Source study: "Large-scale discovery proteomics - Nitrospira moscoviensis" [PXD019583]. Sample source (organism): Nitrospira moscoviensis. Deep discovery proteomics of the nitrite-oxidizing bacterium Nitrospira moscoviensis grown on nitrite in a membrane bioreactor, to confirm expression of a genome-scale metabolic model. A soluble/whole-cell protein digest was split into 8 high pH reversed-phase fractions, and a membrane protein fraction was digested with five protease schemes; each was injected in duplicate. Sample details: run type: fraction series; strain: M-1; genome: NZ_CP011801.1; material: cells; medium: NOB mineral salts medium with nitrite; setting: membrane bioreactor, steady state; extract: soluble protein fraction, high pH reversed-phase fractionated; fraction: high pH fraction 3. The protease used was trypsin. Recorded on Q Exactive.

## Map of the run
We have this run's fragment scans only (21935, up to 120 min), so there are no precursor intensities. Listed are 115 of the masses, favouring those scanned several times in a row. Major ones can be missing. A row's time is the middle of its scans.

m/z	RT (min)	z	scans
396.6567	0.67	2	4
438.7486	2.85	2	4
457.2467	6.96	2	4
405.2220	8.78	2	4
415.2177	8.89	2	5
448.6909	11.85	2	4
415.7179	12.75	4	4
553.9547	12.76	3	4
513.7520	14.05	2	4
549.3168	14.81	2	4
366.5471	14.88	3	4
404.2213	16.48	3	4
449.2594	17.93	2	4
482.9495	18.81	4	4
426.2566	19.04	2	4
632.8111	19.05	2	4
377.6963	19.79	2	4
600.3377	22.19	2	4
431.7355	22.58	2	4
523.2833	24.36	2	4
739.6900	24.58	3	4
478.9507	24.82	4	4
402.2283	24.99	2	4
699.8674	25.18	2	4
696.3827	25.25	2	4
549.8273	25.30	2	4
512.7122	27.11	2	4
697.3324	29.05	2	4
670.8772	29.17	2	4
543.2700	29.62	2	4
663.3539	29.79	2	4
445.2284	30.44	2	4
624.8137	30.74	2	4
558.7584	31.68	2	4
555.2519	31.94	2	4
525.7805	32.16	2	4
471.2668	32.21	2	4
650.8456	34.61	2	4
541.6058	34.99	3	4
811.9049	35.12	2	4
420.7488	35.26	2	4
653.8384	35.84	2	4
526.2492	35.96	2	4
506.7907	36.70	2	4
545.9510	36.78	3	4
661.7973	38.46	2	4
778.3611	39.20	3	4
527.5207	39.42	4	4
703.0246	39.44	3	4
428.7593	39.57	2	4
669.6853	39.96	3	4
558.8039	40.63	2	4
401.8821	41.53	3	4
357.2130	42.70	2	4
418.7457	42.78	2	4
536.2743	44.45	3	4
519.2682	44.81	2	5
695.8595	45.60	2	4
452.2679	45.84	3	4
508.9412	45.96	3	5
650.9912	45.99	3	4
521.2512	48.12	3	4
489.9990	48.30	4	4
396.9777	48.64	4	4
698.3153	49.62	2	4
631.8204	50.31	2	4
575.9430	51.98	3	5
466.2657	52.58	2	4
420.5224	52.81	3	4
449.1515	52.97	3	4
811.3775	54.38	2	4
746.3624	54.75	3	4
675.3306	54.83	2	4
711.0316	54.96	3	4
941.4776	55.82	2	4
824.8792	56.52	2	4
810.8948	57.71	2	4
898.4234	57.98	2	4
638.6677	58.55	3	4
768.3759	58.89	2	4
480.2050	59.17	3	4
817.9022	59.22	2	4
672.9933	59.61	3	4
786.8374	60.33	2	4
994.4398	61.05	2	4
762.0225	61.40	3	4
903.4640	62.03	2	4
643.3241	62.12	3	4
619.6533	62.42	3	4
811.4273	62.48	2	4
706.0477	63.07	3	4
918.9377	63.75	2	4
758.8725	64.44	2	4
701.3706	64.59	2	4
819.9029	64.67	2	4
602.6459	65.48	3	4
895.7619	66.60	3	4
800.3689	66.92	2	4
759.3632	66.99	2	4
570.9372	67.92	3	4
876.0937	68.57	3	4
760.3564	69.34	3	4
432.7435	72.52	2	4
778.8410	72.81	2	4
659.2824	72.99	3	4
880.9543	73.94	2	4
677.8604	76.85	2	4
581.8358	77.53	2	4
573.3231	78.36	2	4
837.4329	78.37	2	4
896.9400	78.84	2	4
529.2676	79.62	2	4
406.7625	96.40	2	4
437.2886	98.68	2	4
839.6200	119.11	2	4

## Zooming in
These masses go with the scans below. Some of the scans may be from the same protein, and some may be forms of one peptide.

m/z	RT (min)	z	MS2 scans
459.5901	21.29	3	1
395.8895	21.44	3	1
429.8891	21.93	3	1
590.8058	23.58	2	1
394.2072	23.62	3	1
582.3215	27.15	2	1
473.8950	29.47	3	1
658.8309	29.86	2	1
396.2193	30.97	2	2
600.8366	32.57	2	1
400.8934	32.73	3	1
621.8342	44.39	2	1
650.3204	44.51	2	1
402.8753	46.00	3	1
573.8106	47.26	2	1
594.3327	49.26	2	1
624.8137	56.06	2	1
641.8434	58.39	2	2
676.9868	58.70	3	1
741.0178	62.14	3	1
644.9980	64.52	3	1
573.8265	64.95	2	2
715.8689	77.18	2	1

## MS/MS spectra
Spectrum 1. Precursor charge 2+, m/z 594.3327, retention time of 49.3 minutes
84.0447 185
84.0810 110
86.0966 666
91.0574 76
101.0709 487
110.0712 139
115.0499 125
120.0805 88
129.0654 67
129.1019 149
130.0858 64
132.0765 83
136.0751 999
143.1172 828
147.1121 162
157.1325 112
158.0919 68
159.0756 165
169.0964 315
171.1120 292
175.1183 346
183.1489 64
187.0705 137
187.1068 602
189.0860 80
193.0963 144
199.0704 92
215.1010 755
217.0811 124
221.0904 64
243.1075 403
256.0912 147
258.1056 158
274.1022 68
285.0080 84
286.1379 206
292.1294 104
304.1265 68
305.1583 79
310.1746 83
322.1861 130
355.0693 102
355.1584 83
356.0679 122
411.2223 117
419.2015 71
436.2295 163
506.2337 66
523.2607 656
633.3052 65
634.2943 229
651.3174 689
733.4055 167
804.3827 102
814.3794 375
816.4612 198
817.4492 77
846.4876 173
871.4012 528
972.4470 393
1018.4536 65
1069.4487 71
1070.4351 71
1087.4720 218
Peaks accounted for:
- 147.1121: y1
- 733.4055: y7
- 846.4876: y8
- 115.0499: b2
- 243.1075: b3
- 129.1019: y1-H2O
- 130.0858: y1-NH3
- 84.0447: immonium Q-NH3
- 84.0810: immonium K-NH3
- 86.0966: immonium L/I
- 101.0709: immonium Q
Sequence: GGQVLGSIDTLK, highly likely

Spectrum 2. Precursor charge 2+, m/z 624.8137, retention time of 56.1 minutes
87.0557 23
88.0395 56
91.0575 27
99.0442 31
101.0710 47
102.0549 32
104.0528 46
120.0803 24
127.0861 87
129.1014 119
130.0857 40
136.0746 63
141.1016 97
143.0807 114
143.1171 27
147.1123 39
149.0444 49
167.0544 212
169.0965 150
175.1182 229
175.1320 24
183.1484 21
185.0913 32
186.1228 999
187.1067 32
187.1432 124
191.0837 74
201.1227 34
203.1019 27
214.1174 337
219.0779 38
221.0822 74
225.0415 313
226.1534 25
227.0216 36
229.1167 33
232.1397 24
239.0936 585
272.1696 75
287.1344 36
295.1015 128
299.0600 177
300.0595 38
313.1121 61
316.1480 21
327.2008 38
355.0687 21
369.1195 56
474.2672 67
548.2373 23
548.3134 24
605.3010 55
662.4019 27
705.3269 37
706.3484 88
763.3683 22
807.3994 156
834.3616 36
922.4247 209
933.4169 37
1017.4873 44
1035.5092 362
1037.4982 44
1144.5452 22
Peaks accounted for:
- 175.1182: y1
- 474.2672: y4
- 605.3010: y5
- 706.3484: y6
- 807.3994: y7
- 922.4247: y8
- 1035.5092: y9
- 214.1174: b2
- 327.2008: b3
- 287.1344: y2-NH3
- 87.0557: a1
- 186.1228: a2
- 185.0913: internal-TT-H2O
- 201.1227: internal-LD-CO
- 203.1019: internal-TT
- 229.1167: internal-LD
- 88.0395: immonium D
- 102.0549: immonium E
- 104.0528: immonium M
Sequence: NVLDTTMGIER, almost certain

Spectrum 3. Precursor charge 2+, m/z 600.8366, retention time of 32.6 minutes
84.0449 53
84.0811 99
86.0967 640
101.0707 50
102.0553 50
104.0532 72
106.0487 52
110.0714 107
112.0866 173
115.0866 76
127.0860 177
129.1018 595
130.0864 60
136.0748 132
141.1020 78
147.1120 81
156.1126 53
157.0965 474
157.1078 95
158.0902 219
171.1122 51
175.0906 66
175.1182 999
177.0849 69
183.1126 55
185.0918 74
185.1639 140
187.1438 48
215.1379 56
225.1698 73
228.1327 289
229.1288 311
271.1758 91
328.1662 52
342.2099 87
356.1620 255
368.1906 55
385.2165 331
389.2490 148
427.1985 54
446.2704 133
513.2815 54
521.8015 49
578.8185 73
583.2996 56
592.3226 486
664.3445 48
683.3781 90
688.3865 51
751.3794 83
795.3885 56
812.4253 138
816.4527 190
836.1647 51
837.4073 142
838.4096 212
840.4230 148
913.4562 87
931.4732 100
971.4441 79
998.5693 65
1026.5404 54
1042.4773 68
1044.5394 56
Peaks accounted for:
- 175.1182: y1
- 389.2490: y3
- 688.3865: y6
- 816.4527: y7
- 931.4732: y8
- 385.2165: b3
- 513.2815: b4
- 683.3781: b6
- 812.4253: b7
- 913.4562: b8
- 1026.5404: b9
- 157.1078: y1-H2O
- 158.0902: y1-NH3
- 271.1758: y2-NH3
- 368.1906: b3-NH3
- 795.3885: b7-NH3
- 592.3226: parent-NH3(2+)
- 171.1122: internal-AV
- 187.1438: internal-TL-CO
- 215.1379: internal-TL
- 84.0449: immonium E-H2O
- 86.0967: immonium L/I
- 101.0707: immonium Q
- 102.0553: immonium E
- 112.0866: immonium R-NH3
Sequence: RIDQAVETLR, almost certain

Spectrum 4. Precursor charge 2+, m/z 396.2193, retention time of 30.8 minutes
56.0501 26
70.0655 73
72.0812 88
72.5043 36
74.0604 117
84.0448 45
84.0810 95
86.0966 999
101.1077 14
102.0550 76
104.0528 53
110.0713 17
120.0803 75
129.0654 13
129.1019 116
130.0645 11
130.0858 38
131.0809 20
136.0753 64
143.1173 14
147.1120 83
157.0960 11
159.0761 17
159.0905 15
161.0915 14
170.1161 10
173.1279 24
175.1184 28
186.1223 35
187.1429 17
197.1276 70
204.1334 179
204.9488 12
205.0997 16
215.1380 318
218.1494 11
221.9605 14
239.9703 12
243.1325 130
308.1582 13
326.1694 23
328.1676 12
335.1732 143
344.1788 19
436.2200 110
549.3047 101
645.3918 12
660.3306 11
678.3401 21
Peaks accounted for:
- 147.1120: y1
- 204.1334: y2
- 335.1732: y3
- 436.2200: y4
- 549.3047: y5
- 678.3401: y6
- 243.1325: b2
- 129.1019: y1-H2O
- 130.0858: y1-NH3
- 186.1223: y2-H2O
- 660.3306: y6-H2O
- 215.1380: a2
- 326.1694: internal-EIT-H2O
- 344.1788: internal-EIT
- 74.0604: immonium T
- 84.0448: immonium E-H2O
- 84.0810: immonium K-NH3
- 86.0966: immonium L/I
- 101.1077: immonium K
- 102.0550: immonium E
- 104.0528: immonium M
Sequence: LEITMGK, almost certain

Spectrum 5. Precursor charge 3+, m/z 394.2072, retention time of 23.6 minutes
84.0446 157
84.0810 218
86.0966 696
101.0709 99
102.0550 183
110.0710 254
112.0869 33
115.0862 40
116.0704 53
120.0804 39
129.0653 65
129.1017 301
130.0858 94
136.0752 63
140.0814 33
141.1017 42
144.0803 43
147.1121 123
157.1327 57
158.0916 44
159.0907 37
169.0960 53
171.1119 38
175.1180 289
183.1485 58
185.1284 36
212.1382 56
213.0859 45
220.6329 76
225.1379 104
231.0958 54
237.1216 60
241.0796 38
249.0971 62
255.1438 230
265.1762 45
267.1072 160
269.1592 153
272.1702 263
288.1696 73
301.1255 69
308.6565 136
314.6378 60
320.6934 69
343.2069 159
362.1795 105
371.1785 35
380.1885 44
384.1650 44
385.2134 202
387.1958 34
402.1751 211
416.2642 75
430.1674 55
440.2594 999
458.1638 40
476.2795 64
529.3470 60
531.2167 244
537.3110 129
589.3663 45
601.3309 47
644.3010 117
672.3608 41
Peaks accounted for:
- 175.1180: y1
- 272.1702: y2
- 343.2069: y3
- 440.2594: y4
- 220.6329: y4(2+)
- 537.3110: y5
- 269.1592: y5(2+)
- 402.1751: b3
- 531.2167: b4
- 644.3010: b5
- 371.1785: b6(2+)
- 158.0916: y1-NH3
- 255.1438: y2-NH3
- 384.1650: b3-H2O
- 237.1216: a2
- 141.1017: internal-PA-CO
- 169.0960: internal-PA
- 249.0971: internal-HE-H2O
- 267.1072: internal-HE
- 301.1255: internal-YH
- 362.1795: internal-HEL-H2O
- 380.1885: internal-HEL
- 430.1674: internal-YHE
- 84.0446: immonium E-H2O
- 86.0966: immonium L/I
- 102.0550: immonium E
- 110.0710: immonium H
- 112.0869: immonium R-NH3
- 136.0752: immonium Y
Sequence: TYHELPPAPR, almost certain

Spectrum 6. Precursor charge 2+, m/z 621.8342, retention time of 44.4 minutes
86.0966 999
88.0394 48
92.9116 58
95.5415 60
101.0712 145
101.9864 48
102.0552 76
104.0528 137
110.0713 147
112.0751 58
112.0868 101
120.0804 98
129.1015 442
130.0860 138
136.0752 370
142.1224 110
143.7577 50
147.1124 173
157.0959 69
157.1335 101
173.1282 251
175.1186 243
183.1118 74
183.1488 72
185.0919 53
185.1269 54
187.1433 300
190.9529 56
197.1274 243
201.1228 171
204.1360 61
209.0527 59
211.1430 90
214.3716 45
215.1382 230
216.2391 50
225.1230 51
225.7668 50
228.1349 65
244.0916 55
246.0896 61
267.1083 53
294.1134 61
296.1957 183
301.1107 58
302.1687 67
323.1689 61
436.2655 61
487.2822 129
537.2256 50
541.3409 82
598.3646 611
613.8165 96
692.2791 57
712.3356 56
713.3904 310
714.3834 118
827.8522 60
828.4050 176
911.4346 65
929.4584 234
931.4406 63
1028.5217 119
Peaks accounted for:
- 175.1186: y1
- 541.3409: y5
- 598.3646: y6
- 713.3904: y7
- 828.4050: y8
- 929.4584: y9
- 1028.5217: y10
- 215.1382: b2
- 911.4346: y9-H2O
- 197.1274: b2-H2O
- 296.1957: b3-H2O
- 187.1433: a2
- 173.1282: internal-TV-CO
- 183.1118: internal-TV-H2O
- 201.1228: internal-TV
- 302.1687: internal-TVT
- 86.0966: immonium L/I
- 88.0394: immonium D
- 112.0868: immonium R-NH3
Sequence: ITVTDN[Deamidated]GPGIVR, almost certain

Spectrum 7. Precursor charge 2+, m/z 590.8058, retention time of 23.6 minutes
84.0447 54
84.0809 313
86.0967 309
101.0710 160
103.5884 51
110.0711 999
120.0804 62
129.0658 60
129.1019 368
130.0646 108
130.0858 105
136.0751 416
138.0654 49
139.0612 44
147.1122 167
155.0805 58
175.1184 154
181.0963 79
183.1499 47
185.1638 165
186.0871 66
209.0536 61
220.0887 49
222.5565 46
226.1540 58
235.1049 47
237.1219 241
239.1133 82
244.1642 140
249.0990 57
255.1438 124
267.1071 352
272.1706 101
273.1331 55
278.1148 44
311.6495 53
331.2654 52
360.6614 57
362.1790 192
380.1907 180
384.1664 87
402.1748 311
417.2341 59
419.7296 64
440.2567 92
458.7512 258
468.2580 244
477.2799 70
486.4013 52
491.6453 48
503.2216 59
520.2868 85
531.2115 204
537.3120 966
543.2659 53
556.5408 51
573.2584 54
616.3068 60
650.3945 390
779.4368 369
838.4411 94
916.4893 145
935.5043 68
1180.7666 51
Same neutral mass as scan 5, in a different charge state and at about the same time. Recurring here: that scan's b3, b4, y1, y2, y4 and y5.
Peaks accounted for:
- 175.1184: y1
- 272.1706: y2
- 440.2567: y4
- 537.3120: y5
- 650.3945: y6
- 779.4368: y7
- 916.4893: y8
- 458.7512: y8(2+)
- 402.1748: b3
- 531.2115: b4
- 255.1438: y2-NH3
- 520.2868: y5-NH3
- 384.1664: b3-H2O
- 362.1790: b6-H2O(2+)
- 237.1219: a2
- 503.2216: a4
- 239.1133: internal-HE-CO
- 249.0990: internal-HE-H2O
- 267.1071: internal-HE
- 380.1907: internal-HEL
- 84.0447: immonium E-H2O
- 86.0967: immonium L/I
- 110.0711: immonium H
- 136.0751: immonium Y
Sequence: TYHELPPAPR, almost certain

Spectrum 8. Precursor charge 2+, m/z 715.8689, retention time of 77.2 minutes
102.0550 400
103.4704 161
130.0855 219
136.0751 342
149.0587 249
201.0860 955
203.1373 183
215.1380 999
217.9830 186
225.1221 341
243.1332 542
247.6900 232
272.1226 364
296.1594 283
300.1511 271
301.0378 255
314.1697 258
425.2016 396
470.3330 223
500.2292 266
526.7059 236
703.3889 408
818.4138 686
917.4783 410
Peaks accounted for:
- 703.3889: y7
- 818.4138: y8
- 917.4783: y9
- 243.1332: b2
- 314.1697: b3
- 130.0855: y1-NH3
- 225.1221: b2-H2O
- 296.1594: b3-H2O
- 425.2016: b4-H2O
- 102.0550: a1
- 215.1380: a2
- 201.0860: internal-AE
- 272.1226: internal-AEA
- 300.1511: internal-EAV
Sequence: ELAEAVDALEAATK, highly likely

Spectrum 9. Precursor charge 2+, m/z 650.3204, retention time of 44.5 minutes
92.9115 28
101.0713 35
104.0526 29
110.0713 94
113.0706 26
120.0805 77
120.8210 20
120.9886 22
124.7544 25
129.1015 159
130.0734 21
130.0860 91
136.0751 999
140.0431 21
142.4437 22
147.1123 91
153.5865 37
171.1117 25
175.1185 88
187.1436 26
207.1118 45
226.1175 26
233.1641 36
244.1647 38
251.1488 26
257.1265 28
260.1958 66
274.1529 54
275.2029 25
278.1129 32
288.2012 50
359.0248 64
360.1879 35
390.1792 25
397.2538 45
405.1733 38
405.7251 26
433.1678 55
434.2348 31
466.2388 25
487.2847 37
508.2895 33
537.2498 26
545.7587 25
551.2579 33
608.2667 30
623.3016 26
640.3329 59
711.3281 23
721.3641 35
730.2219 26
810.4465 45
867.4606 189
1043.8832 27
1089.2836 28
Peaks accounted for:
- 147.1123: y1
- 260.1958: y2
- 397.2538: y3
- 640.3329: y5
- 810.4465: y7
- 405.7251: y7(2+)
- 867.4606: y8
- 434.2348: y8(2+)
- 433.1678: b4
- 129.1015: y1-H2O
- 130.0860: y1-NH3
- 508.2895: y4-NH3
- 405.1733: a4
- 171.1117: internal-GL
- 251.1488: internal-HL
- 278.1129: internal-YGG
- 101.0713: immonium Q
- 110.0713: immonium H
- 136.0751: immonium Y
Sequence: [Gln->pyro-Glu]-QSAYGGLDQHLK, almost certain

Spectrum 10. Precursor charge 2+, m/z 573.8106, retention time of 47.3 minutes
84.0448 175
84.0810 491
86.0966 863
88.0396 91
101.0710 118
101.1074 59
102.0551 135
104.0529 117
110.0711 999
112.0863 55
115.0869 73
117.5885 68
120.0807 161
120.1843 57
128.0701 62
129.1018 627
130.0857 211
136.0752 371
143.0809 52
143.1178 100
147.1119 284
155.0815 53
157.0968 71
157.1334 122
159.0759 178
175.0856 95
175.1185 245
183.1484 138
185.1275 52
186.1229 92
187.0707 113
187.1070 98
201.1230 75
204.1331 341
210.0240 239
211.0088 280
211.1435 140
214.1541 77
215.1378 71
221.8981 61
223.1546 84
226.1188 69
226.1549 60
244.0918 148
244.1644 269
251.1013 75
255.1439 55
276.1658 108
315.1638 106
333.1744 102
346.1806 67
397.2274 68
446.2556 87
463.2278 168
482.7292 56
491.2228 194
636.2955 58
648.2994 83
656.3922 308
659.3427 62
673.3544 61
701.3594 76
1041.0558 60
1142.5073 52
Peaks accounted for:
- 147.1119: y1
- 204.1331: y2
- 333.1744: y3
- 446.2556: y4
- 656.3922: y6
- 397.2274: y7(2+)
- 491.2228: b4
- 701.3594: b6
- 129.1018: y1-H2O
- 130.0857: y1-NH3
- 186.1229: y2-H2O
- 187.1070: y2-NH3
- 315.1638: y3-H2O
- 84.0448: a1
- 463.2278: a4
- 84.0810: immonium K-NH3
- 86.0966: immonium L/I
- 101.0710: immonium Q
- 101.1074: immonium K
- 102.0551: immonium E
- 110.0711: immonium H
Sequence: [Gln->pyro-Glu]-QELHPLLEGK, almost certain

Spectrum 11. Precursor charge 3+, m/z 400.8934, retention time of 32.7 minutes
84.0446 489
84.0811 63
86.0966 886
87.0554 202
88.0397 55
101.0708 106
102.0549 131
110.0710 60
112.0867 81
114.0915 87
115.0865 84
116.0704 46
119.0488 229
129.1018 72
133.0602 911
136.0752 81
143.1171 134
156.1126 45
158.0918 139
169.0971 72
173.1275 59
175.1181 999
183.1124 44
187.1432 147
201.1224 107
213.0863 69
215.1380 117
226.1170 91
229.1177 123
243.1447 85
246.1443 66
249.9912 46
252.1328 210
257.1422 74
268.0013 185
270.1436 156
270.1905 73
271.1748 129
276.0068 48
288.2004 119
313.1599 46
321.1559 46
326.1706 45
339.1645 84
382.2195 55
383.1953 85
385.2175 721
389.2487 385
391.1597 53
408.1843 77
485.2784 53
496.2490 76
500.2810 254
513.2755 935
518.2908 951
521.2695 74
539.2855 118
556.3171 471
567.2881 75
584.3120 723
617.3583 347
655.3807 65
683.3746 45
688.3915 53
Same neutral mass as scan 3, in a different charge state and at about the same time. The peaks in common include that scan's b3, b4, b6, y1, y3 and y6.
Peaks accounted for:
- 175.1181: y1
- 288.2004: y2
- 389.2487: y3
- 518.2908: y4
- 617.3583: y5
- 688.3915: y6
- 270.1905: b2
- 385.2175: b3
- 513.2755: b4
- 257.1422: b4(2+)
- 584.3120: b5
- 683.3746: b6
- 158.0918: y1-NH3
- 271.1748: y2-NH3
- 500.2810: y4-H2O
- 496.2490: b4-NH3
- 567.2881: b5-NH3
- 485.2784: a4
- 556.3171: a5
- 655.3807: a6
- 187.1432: internal-TL-CO
- 201.1224: internal-ID-CO
- 215.1380: internal-TL
- 229.1177: internal-ID
- 84.0446: immonium E-H2O
- 86.0966: immonium L/I
- 88.0397: immonium D
- 101.0708: immonium Q
- 102.0549: immonium E
- 112.0867: immonium R-NH3
Sequence: RIDQAVETLR, almost certain

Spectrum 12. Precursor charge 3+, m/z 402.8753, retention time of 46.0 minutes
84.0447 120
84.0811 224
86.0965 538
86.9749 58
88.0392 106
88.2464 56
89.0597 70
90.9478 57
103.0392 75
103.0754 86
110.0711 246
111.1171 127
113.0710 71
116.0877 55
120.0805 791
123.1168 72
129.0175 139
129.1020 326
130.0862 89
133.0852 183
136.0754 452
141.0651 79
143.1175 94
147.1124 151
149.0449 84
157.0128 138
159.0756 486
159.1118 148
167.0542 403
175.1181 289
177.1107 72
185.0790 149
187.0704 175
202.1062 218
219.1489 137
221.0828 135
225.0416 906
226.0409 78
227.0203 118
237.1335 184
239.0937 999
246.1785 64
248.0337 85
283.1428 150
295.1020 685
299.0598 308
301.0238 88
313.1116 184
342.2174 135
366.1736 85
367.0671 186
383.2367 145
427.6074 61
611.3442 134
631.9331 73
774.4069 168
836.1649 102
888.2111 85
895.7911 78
Peaks accounted for:
- 147.1124: y1
- 246.1785: y2
- 383.2367: y3
- 611.3442: y5
- 774.4069: y6
- 187.0704: b2
- 129.1020: y1-H2O
- 130.0862: y1-NH3
- 88.0392: a1
- 159.0756: a2
- 366.1736: internal-EVH
- 84.0447: immonium E-H2O
- 84.0811: immonium K-NH3
- 110.0711: immonium H
- 120.0805: immonium F
- 136.0754: immonium Y
Sequence: DAVFYEVHVK, almost certain

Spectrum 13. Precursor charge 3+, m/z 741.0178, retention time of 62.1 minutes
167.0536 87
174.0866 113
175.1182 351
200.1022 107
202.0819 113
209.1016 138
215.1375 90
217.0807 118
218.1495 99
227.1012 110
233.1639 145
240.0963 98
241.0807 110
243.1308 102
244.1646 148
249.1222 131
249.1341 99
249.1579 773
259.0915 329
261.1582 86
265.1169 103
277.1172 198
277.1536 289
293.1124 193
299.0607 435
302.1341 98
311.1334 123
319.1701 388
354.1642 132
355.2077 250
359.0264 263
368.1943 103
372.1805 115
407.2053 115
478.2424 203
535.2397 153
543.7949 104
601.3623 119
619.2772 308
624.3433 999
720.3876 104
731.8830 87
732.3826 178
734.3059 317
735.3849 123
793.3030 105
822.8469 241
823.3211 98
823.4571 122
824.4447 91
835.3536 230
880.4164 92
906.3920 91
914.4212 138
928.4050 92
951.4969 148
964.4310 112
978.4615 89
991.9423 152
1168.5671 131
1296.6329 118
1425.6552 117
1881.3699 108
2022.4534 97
Peaks accounted for:
- 218.1495: y2
- 355.2077: y3
- 624.3433: y6
- 951.4969: y9
- 1425.6552: y13
- 277.1536: b2
- 535.2397: b4
- 368.1943: y7-NH3(2+)
- 249.1579: a2
- 407.2053: internal-PTAH
- 478.2424: internal-PTAHA
Sequence: LYEELFEESEQAQPTAHAK as its M+1 isotope, almost certain

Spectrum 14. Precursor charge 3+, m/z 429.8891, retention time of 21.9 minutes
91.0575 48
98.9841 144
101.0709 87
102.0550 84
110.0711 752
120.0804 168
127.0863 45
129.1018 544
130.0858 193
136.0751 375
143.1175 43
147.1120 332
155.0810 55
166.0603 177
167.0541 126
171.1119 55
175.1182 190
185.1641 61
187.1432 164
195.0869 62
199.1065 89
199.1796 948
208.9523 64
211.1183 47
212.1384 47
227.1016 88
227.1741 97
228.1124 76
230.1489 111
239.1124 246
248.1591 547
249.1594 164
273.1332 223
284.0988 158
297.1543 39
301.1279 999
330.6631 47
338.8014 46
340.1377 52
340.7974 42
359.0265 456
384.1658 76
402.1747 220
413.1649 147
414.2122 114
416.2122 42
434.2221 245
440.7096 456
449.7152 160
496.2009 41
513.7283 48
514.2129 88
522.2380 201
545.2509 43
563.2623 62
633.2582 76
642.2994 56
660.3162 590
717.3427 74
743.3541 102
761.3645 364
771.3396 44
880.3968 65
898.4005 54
Peaks accounted for:
- 147.1120: y1
- 248.1591: y2
- 434.2221: y4
- 563.2623: y5
- 660.3162: y6
- 330.6631: y6(2+)
- 761.3645: y7
- 449.7152: y8(2+)
- 227.1741: b2
- 129.1018: y1-H2O
- 130.0858: y1-NH3
- 230.1489: y2-H2O
- 416.2122: y4-H2O
- 545.2509: y5-H2O
- 273.1332: y5-H2O(2+)
- 642.2994: y6-H2O
- 743.3541: y7-H2O
- 440.7096: y8-H2O(2+)
- 522.2380: y9-H2O(2+)
- 199.1796: a2
- 171.1119: internal-TP-CO
- 199.1065: internal-TP
- 211.1183: internal-HT-CO
- 227.1016: internal-PE
- 239.1124: internal-HT
- 301.1279: internal-YH
- 384.1658: internal-YHT-H2O
- 402.1747: internal-YHT
- 413.1649: internal-PEGE
- 414.2122: internal-IYH
- 514.2129: internal-PEGET
- 102.0550: immonium E
- 110.0711: immonium H
- 136.0751: immonium Y
Sequence: LIYHTPEGETK, almost certain

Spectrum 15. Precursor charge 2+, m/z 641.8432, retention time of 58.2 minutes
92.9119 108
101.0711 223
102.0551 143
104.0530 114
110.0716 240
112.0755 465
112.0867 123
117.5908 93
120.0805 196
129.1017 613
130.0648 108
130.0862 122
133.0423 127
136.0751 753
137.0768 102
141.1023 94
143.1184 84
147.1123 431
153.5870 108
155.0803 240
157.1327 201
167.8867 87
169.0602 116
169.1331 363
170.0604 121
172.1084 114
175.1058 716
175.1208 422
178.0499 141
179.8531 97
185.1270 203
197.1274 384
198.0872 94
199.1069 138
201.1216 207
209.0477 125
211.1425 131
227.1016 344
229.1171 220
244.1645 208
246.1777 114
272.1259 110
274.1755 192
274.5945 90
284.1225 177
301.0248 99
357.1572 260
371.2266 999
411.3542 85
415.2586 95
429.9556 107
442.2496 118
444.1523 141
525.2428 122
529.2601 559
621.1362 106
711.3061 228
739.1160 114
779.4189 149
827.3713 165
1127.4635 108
Peaks accounted for: -
Sequence: unidentified

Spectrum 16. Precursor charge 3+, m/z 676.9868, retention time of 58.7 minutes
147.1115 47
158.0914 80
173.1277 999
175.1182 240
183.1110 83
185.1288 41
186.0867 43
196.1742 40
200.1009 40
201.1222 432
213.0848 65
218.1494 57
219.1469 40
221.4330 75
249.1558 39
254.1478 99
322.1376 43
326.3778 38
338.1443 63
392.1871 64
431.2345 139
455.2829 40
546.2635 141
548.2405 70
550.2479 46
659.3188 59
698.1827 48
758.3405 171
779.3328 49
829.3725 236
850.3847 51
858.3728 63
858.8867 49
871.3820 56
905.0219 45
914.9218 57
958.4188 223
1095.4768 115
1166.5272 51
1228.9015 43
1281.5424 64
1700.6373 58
Peaks accounted for:
- 175.1182: y1
- 431.2345: y3
- 546.2635: y4
- 758.3405: y6
- 829.3725: y7
- 958.4188: y8
- 1095.4768: y9
- 548.2405: y9(2+)
- 1281.5424: y11
- 858.3728: y15(2+)
- 914.9218: y16(2+)
- 201.1222: b2
- 158.0914: y1-NH3
- 183.1110: b2-H2O
- 173.1277: a2
- 213.0848: internal-PD
- 322.1376: internal-SAY
- 338.1443: internal-AHE
Sequence: TVLSAYLDAHEAPDDQQR, almost certain

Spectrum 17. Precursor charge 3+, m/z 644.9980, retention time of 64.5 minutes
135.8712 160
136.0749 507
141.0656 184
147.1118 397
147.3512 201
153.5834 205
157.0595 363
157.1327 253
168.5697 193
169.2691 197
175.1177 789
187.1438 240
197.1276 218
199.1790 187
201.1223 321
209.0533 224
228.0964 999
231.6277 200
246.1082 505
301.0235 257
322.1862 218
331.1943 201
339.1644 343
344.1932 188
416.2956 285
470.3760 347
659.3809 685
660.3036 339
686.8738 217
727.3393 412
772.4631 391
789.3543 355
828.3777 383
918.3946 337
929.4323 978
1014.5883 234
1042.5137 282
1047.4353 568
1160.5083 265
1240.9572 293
Peaks accounted for:
- 175.1177: y1
- 416.2956: y3
- 659.3809: y5
- 772.4631: y6
- 1014.5883: y8
- 660.3036: b6
- 789.3543: b7
- 918.3946: b8
- 1047.4353: b9
- 1160.5083: b10
Sequence: RLSGMDEEELLQDLKR as its M+1 isotope, almost certain

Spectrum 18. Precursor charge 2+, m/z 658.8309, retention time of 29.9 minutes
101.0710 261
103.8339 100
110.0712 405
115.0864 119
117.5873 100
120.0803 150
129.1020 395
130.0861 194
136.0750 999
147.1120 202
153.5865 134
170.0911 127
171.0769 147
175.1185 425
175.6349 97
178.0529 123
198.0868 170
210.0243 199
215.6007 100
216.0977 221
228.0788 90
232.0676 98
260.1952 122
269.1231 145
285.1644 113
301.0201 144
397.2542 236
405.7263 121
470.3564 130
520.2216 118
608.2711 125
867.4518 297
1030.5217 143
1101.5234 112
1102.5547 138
Relative to scan 9, this peptide measures about 17.02 Da heavier. Shared peaks include that scan's y1, y2, y3, y7(2+) and y8.
Peaks accounted for:
- 147.1120: y1
- 260.1952: y2
- 397.2542: y3
- 405.7263: y7(2+)
- 867.4518: y8
- 1030.5217: y9
- 216.0977: b2
- 129.1020: y1-H2O
- 130.0861: y1-NH3
- 198.0868: b2-H2O
- 269.1231: b3-H2O
- 520.2216: b10-H2O(2+)
- 101.0710: a1
- 110.0712: immonium H
- 136.0750: immonium Y
Sequence: QSAYGGLDQHLK, almost certain

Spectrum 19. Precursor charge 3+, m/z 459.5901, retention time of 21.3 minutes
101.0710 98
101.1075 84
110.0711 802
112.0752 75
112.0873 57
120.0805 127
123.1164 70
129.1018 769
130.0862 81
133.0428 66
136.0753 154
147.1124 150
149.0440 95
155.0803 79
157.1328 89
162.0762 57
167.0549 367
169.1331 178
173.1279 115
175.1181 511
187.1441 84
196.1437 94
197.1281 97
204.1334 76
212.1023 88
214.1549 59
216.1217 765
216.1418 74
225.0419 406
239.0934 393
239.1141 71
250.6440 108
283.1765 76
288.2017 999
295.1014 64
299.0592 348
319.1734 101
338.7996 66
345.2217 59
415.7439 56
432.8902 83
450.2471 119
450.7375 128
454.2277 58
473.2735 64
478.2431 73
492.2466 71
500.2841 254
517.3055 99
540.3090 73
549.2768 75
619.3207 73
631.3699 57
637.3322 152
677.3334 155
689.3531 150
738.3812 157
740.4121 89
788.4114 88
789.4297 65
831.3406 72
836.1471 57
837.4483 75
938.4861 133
Peaks accounted for:
- 175.1181: y1
- 288.2017: y2
- 500.2841: y4
- 250.6440: y4(2+)
- 637.3322: y5
- 319.1734: y5(2+)
- 738.3812: y6
- 837.4483: y7
- 540.3090: b6
- 619.3207: y5-H2O
- 101.1075: a1
- 212.1023: internal-GGP
- 110.0711: immonium H
- 112.0873: immonium R-NH3
Sequence: KGGPVTVTHPDIR, almost certain

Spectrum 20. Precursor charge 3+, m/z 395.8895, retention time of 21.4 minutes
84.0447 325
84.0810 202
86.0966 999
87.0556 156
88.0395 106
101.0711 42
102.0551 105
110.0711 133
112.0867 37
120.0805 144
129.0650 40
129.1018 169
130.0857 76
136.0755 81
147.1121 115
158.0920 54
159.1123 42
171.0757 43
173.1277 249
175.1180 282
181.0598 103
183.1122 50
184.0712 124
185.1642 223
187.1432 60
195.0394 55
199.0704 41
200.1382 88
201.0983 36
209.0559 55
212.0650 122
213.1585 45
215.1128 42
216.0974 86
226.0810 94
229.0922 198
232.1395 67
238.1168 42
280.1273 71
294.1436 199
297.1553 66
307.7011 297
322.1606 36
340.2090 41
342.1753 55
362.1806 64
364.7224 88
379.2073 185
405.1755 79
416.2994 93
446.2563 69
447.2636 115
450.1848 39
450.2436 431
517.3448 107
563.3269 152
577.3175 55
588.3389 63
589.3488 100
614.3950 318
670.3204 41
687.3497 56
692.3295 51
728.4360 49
Peaks accounted for:
- 175.1180: y1
- 416.2994: y3
- 517.3448: y4
- 614.3950: y5
- 307.7011: y5(2+)
- 728.4360: y6
- 364.7224: y6(2+)
- 158.0920: y1-NH3
- 200.1382: y3-NH3(2+)
- 226.0810: b2-H2O
- 102.0551: a1
- 216.0974: a2
- 84.0447: immonium E-H2O
- 84.0810: immonium K-NH3
- 86.0966: immonium L/I
- 87.0556: immonium N
- 112.0867: immonium R-NH3
Sequence: ENLTNPTLKR, almost certain

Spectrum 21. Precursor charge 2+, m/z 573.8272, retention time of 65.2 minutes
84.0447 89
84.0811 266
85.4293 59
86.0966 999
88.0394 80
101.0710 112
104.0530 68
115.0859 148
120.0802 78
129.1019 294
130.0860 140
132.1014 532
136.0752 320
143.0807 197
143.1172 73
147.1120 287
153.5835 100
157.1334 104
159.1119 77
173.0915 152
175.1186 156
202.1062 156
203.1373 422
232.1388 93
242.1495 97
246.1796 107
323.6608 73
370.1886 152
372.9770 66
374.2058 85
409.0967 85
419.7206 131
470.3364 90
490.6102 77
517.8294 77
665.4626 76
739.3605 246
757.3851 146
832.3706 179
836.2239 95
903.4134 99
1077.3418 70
Peaks accounted for: -
Sequence: no confident match

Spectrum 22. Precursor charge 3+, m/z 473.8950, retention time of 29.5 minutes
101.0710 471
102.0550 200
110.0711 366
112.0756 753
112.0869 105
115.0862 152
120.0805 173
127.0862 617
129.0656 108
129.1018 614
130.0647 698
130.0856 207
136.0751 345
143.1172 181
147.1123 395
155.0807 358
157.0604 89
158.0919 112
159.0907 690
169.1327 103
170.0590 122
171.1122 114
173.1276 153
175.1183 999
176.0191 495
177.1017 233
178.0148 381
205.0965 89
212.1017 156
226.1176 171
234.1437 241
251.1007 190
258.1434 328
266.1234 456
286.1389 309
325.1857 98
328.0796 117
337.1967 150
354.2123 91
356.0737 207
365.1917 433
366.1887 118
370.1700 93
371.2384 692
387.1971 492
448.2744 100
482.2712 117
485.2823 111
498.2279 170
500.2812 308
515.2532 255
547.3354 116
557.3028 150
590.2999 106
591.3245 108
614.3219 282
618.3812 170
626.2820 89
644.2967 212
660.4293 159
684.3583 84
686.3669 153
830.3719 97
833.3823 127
Peaks accounted for:
- 175.1183: y1
- 387.1971: y3
- 515.2532: y4
- 644.2967: y5
- 830.3719: y6
- 129.0656: b2
- 266.1234: b3
- 365.1917: b4
- 590.2999: b6
- 158.0919: y1-NH3
- 370.1700: y3-NH3
- 498.2279: y4-NH3
- 626.2820: y5-H2O
- 101.0710: a2
- 337.1967: a4
- 325.1857: internal-VPQ
- 102.0550: immonium E
- 110.0711: immonium H
- 112.0869: immonium R-NH3
- 159.0907: immonium W
Sequence: AGHVPQWEQPDR, almost certain

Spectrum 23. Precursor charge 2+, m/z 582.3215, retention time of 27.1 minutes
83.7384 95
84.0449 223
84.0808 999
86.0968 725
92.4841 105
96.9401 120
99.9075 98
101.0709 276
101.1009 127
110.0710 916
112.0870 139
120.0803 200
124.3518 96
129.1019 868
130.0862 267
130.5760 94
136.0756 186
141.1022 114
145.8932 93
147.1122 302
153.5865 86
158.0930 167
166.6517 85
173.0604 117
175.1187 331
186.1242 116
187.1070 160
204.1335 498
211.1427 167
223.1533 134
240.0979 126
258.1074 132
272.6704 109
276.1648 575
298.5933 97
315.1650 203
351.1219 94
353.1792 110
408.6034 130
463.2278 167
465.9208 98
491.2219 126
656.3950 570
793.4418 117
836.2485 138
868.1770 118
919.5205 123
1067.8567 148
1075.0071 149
Against scan 10, this peptide measures about 17.02 Da heavier. The peaks in common include scan 10's y1, y2 and y6.
Peaks accounted for:
- 147.1122: y1
- 204.1335: y2
- 656.3950: y6
- 258.1074: b2
- 129.1019: y1-H2O
- 130.0862: y1-NH3
- 186.1242: y2-H2O
- 187.1070: y2-NH3
- 315.1650: y3-H2O
- 240.0979: b2-H2O
- 353.1792: b3-H2O
- 491.2219: b4-NH3
- 101.0709: a1
- 211.1427: internal-PL
- 84.0449: immonium E-H2O
- 84.0808: immonium K-NH3
- 86.0968: immonium L/I
- 110.0710: immonium H
Sequence: QELHPLLEGK, almost certain

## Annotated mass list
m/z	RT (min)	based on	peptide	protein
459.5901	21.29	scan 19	KGGPVTVTHPDIR	epsC
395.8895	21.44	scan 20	ENLTNPTLKR	Putative 2-hydroxy-6-ketonona-2,4-dienedioate hydrolase (A0A0K2G9B0)
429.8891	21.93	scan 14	LIYHTPEGETK	top6B
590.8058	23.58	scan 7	TYHELPPAPR	top6B
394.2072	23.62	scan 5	TYHELPPAPR	top6B
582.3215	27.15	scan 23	QELHPLLEGK	epsC
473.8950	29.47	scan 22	AGHVPQWEQPDR	Putative 2-hydroxy-6-ketonona-2,4-dienedioate hydrolase (A0A0K2G9B0)
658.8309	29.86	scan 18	QSAYGGLDQHLK	Putative DNA recombination protein RmuC (A0A0K2G795)
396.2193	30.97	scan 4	LEITMGK	Uncharacterized protein (A0A0K2G9G2)
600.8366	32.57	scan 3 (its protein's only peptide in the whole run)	RIDQAVETLR	Nuclear transport factor 2 family protein (A0A0K2GIX1) (rests on one peptide)
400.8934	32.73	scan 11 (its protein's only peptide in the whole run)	RIDQAVETLR	Nuclear transport factor 2 family protein (A0A0K2GIX1) (rests on one peptide)
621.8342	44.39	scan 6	ITVTDN[Deamidated]GPGIVR	top6B
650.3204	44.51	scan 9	[Gln->pyro-Glu]-QSAYGGLDQHLK	Putative DNA recombination protein RmuC (A0A0K2G795)
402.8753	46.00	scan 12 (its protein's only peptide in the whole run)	DAVFYEVHVK	treS (rests on one peptide)
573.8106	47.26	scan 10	[Gln->pyro-Glu]-QELHPLLEGK	epsC
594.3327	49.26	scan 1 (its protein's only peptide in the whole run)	GGQVLGSIDTLK	YncE family protein (A0A0K2GCH2) (rests on one peptide)
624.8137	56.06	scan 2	NVLDTTMGIER	Uncharacterized protein (A0A0K2G9G2)
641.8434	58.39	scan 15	not assigned	-
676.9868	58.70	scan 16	TVLSAYLDAHEAPDDQQR	Putative DNA recombination protein RmuC (A0A0K2G795)
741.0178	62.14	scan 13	LYEELFEESEQAQPTAHAK as its M+1 isotope	epsC
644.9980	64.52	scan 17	RLSGMDEEELLQDLKR as its M+1 isotope	epsC
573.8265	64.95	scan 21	not assigned	-
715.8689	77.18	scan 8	ELAEAVDALEAATK	Uncharacterized protein (A0A0K2G9G2)

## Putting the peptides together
- Scans 2, 4 and 8: 3 peptides of Uncharacterized protein (NITMOv2_1180, A0A0K2G9G2). These scans cover residues 46-56, 89-102 and 125-131 of its 151 residues.
- Scans 5, 6, 7 and 14: 3 peptides of Type 2 DNA topoisomerase 6 subunit B (top6B, A0A0K2GCK6). These scans cover residues 120-131, 251-261 and 266-275 of its 681 residues.
- Scans 9, 16 and 18: 2 peptides of Putative DNA recombination protein RmuC (NITMOv2_0415, A0A0K2G795). These scans cover residues 181-192 and 274-291 of its 465 residues.
- Scans 10, 13, 17, 19 and 23: 4 peptides of Putative polysaccharide biosynthesis protein EpsC (epsC, A0A0K2GFY8). These scans cover residues 291-300, 482-494, 562-580 and 604-619 of its 633 residues.
- Scans 20 and 22: 2 peptides of Putative 2-hydroxy-6-ketonona-2,4-dienedioate hydrolase (NITMOv2_1094, A0A0K2G9B0). These scans cover residues 146-155 and 272-283 of its 294 residues.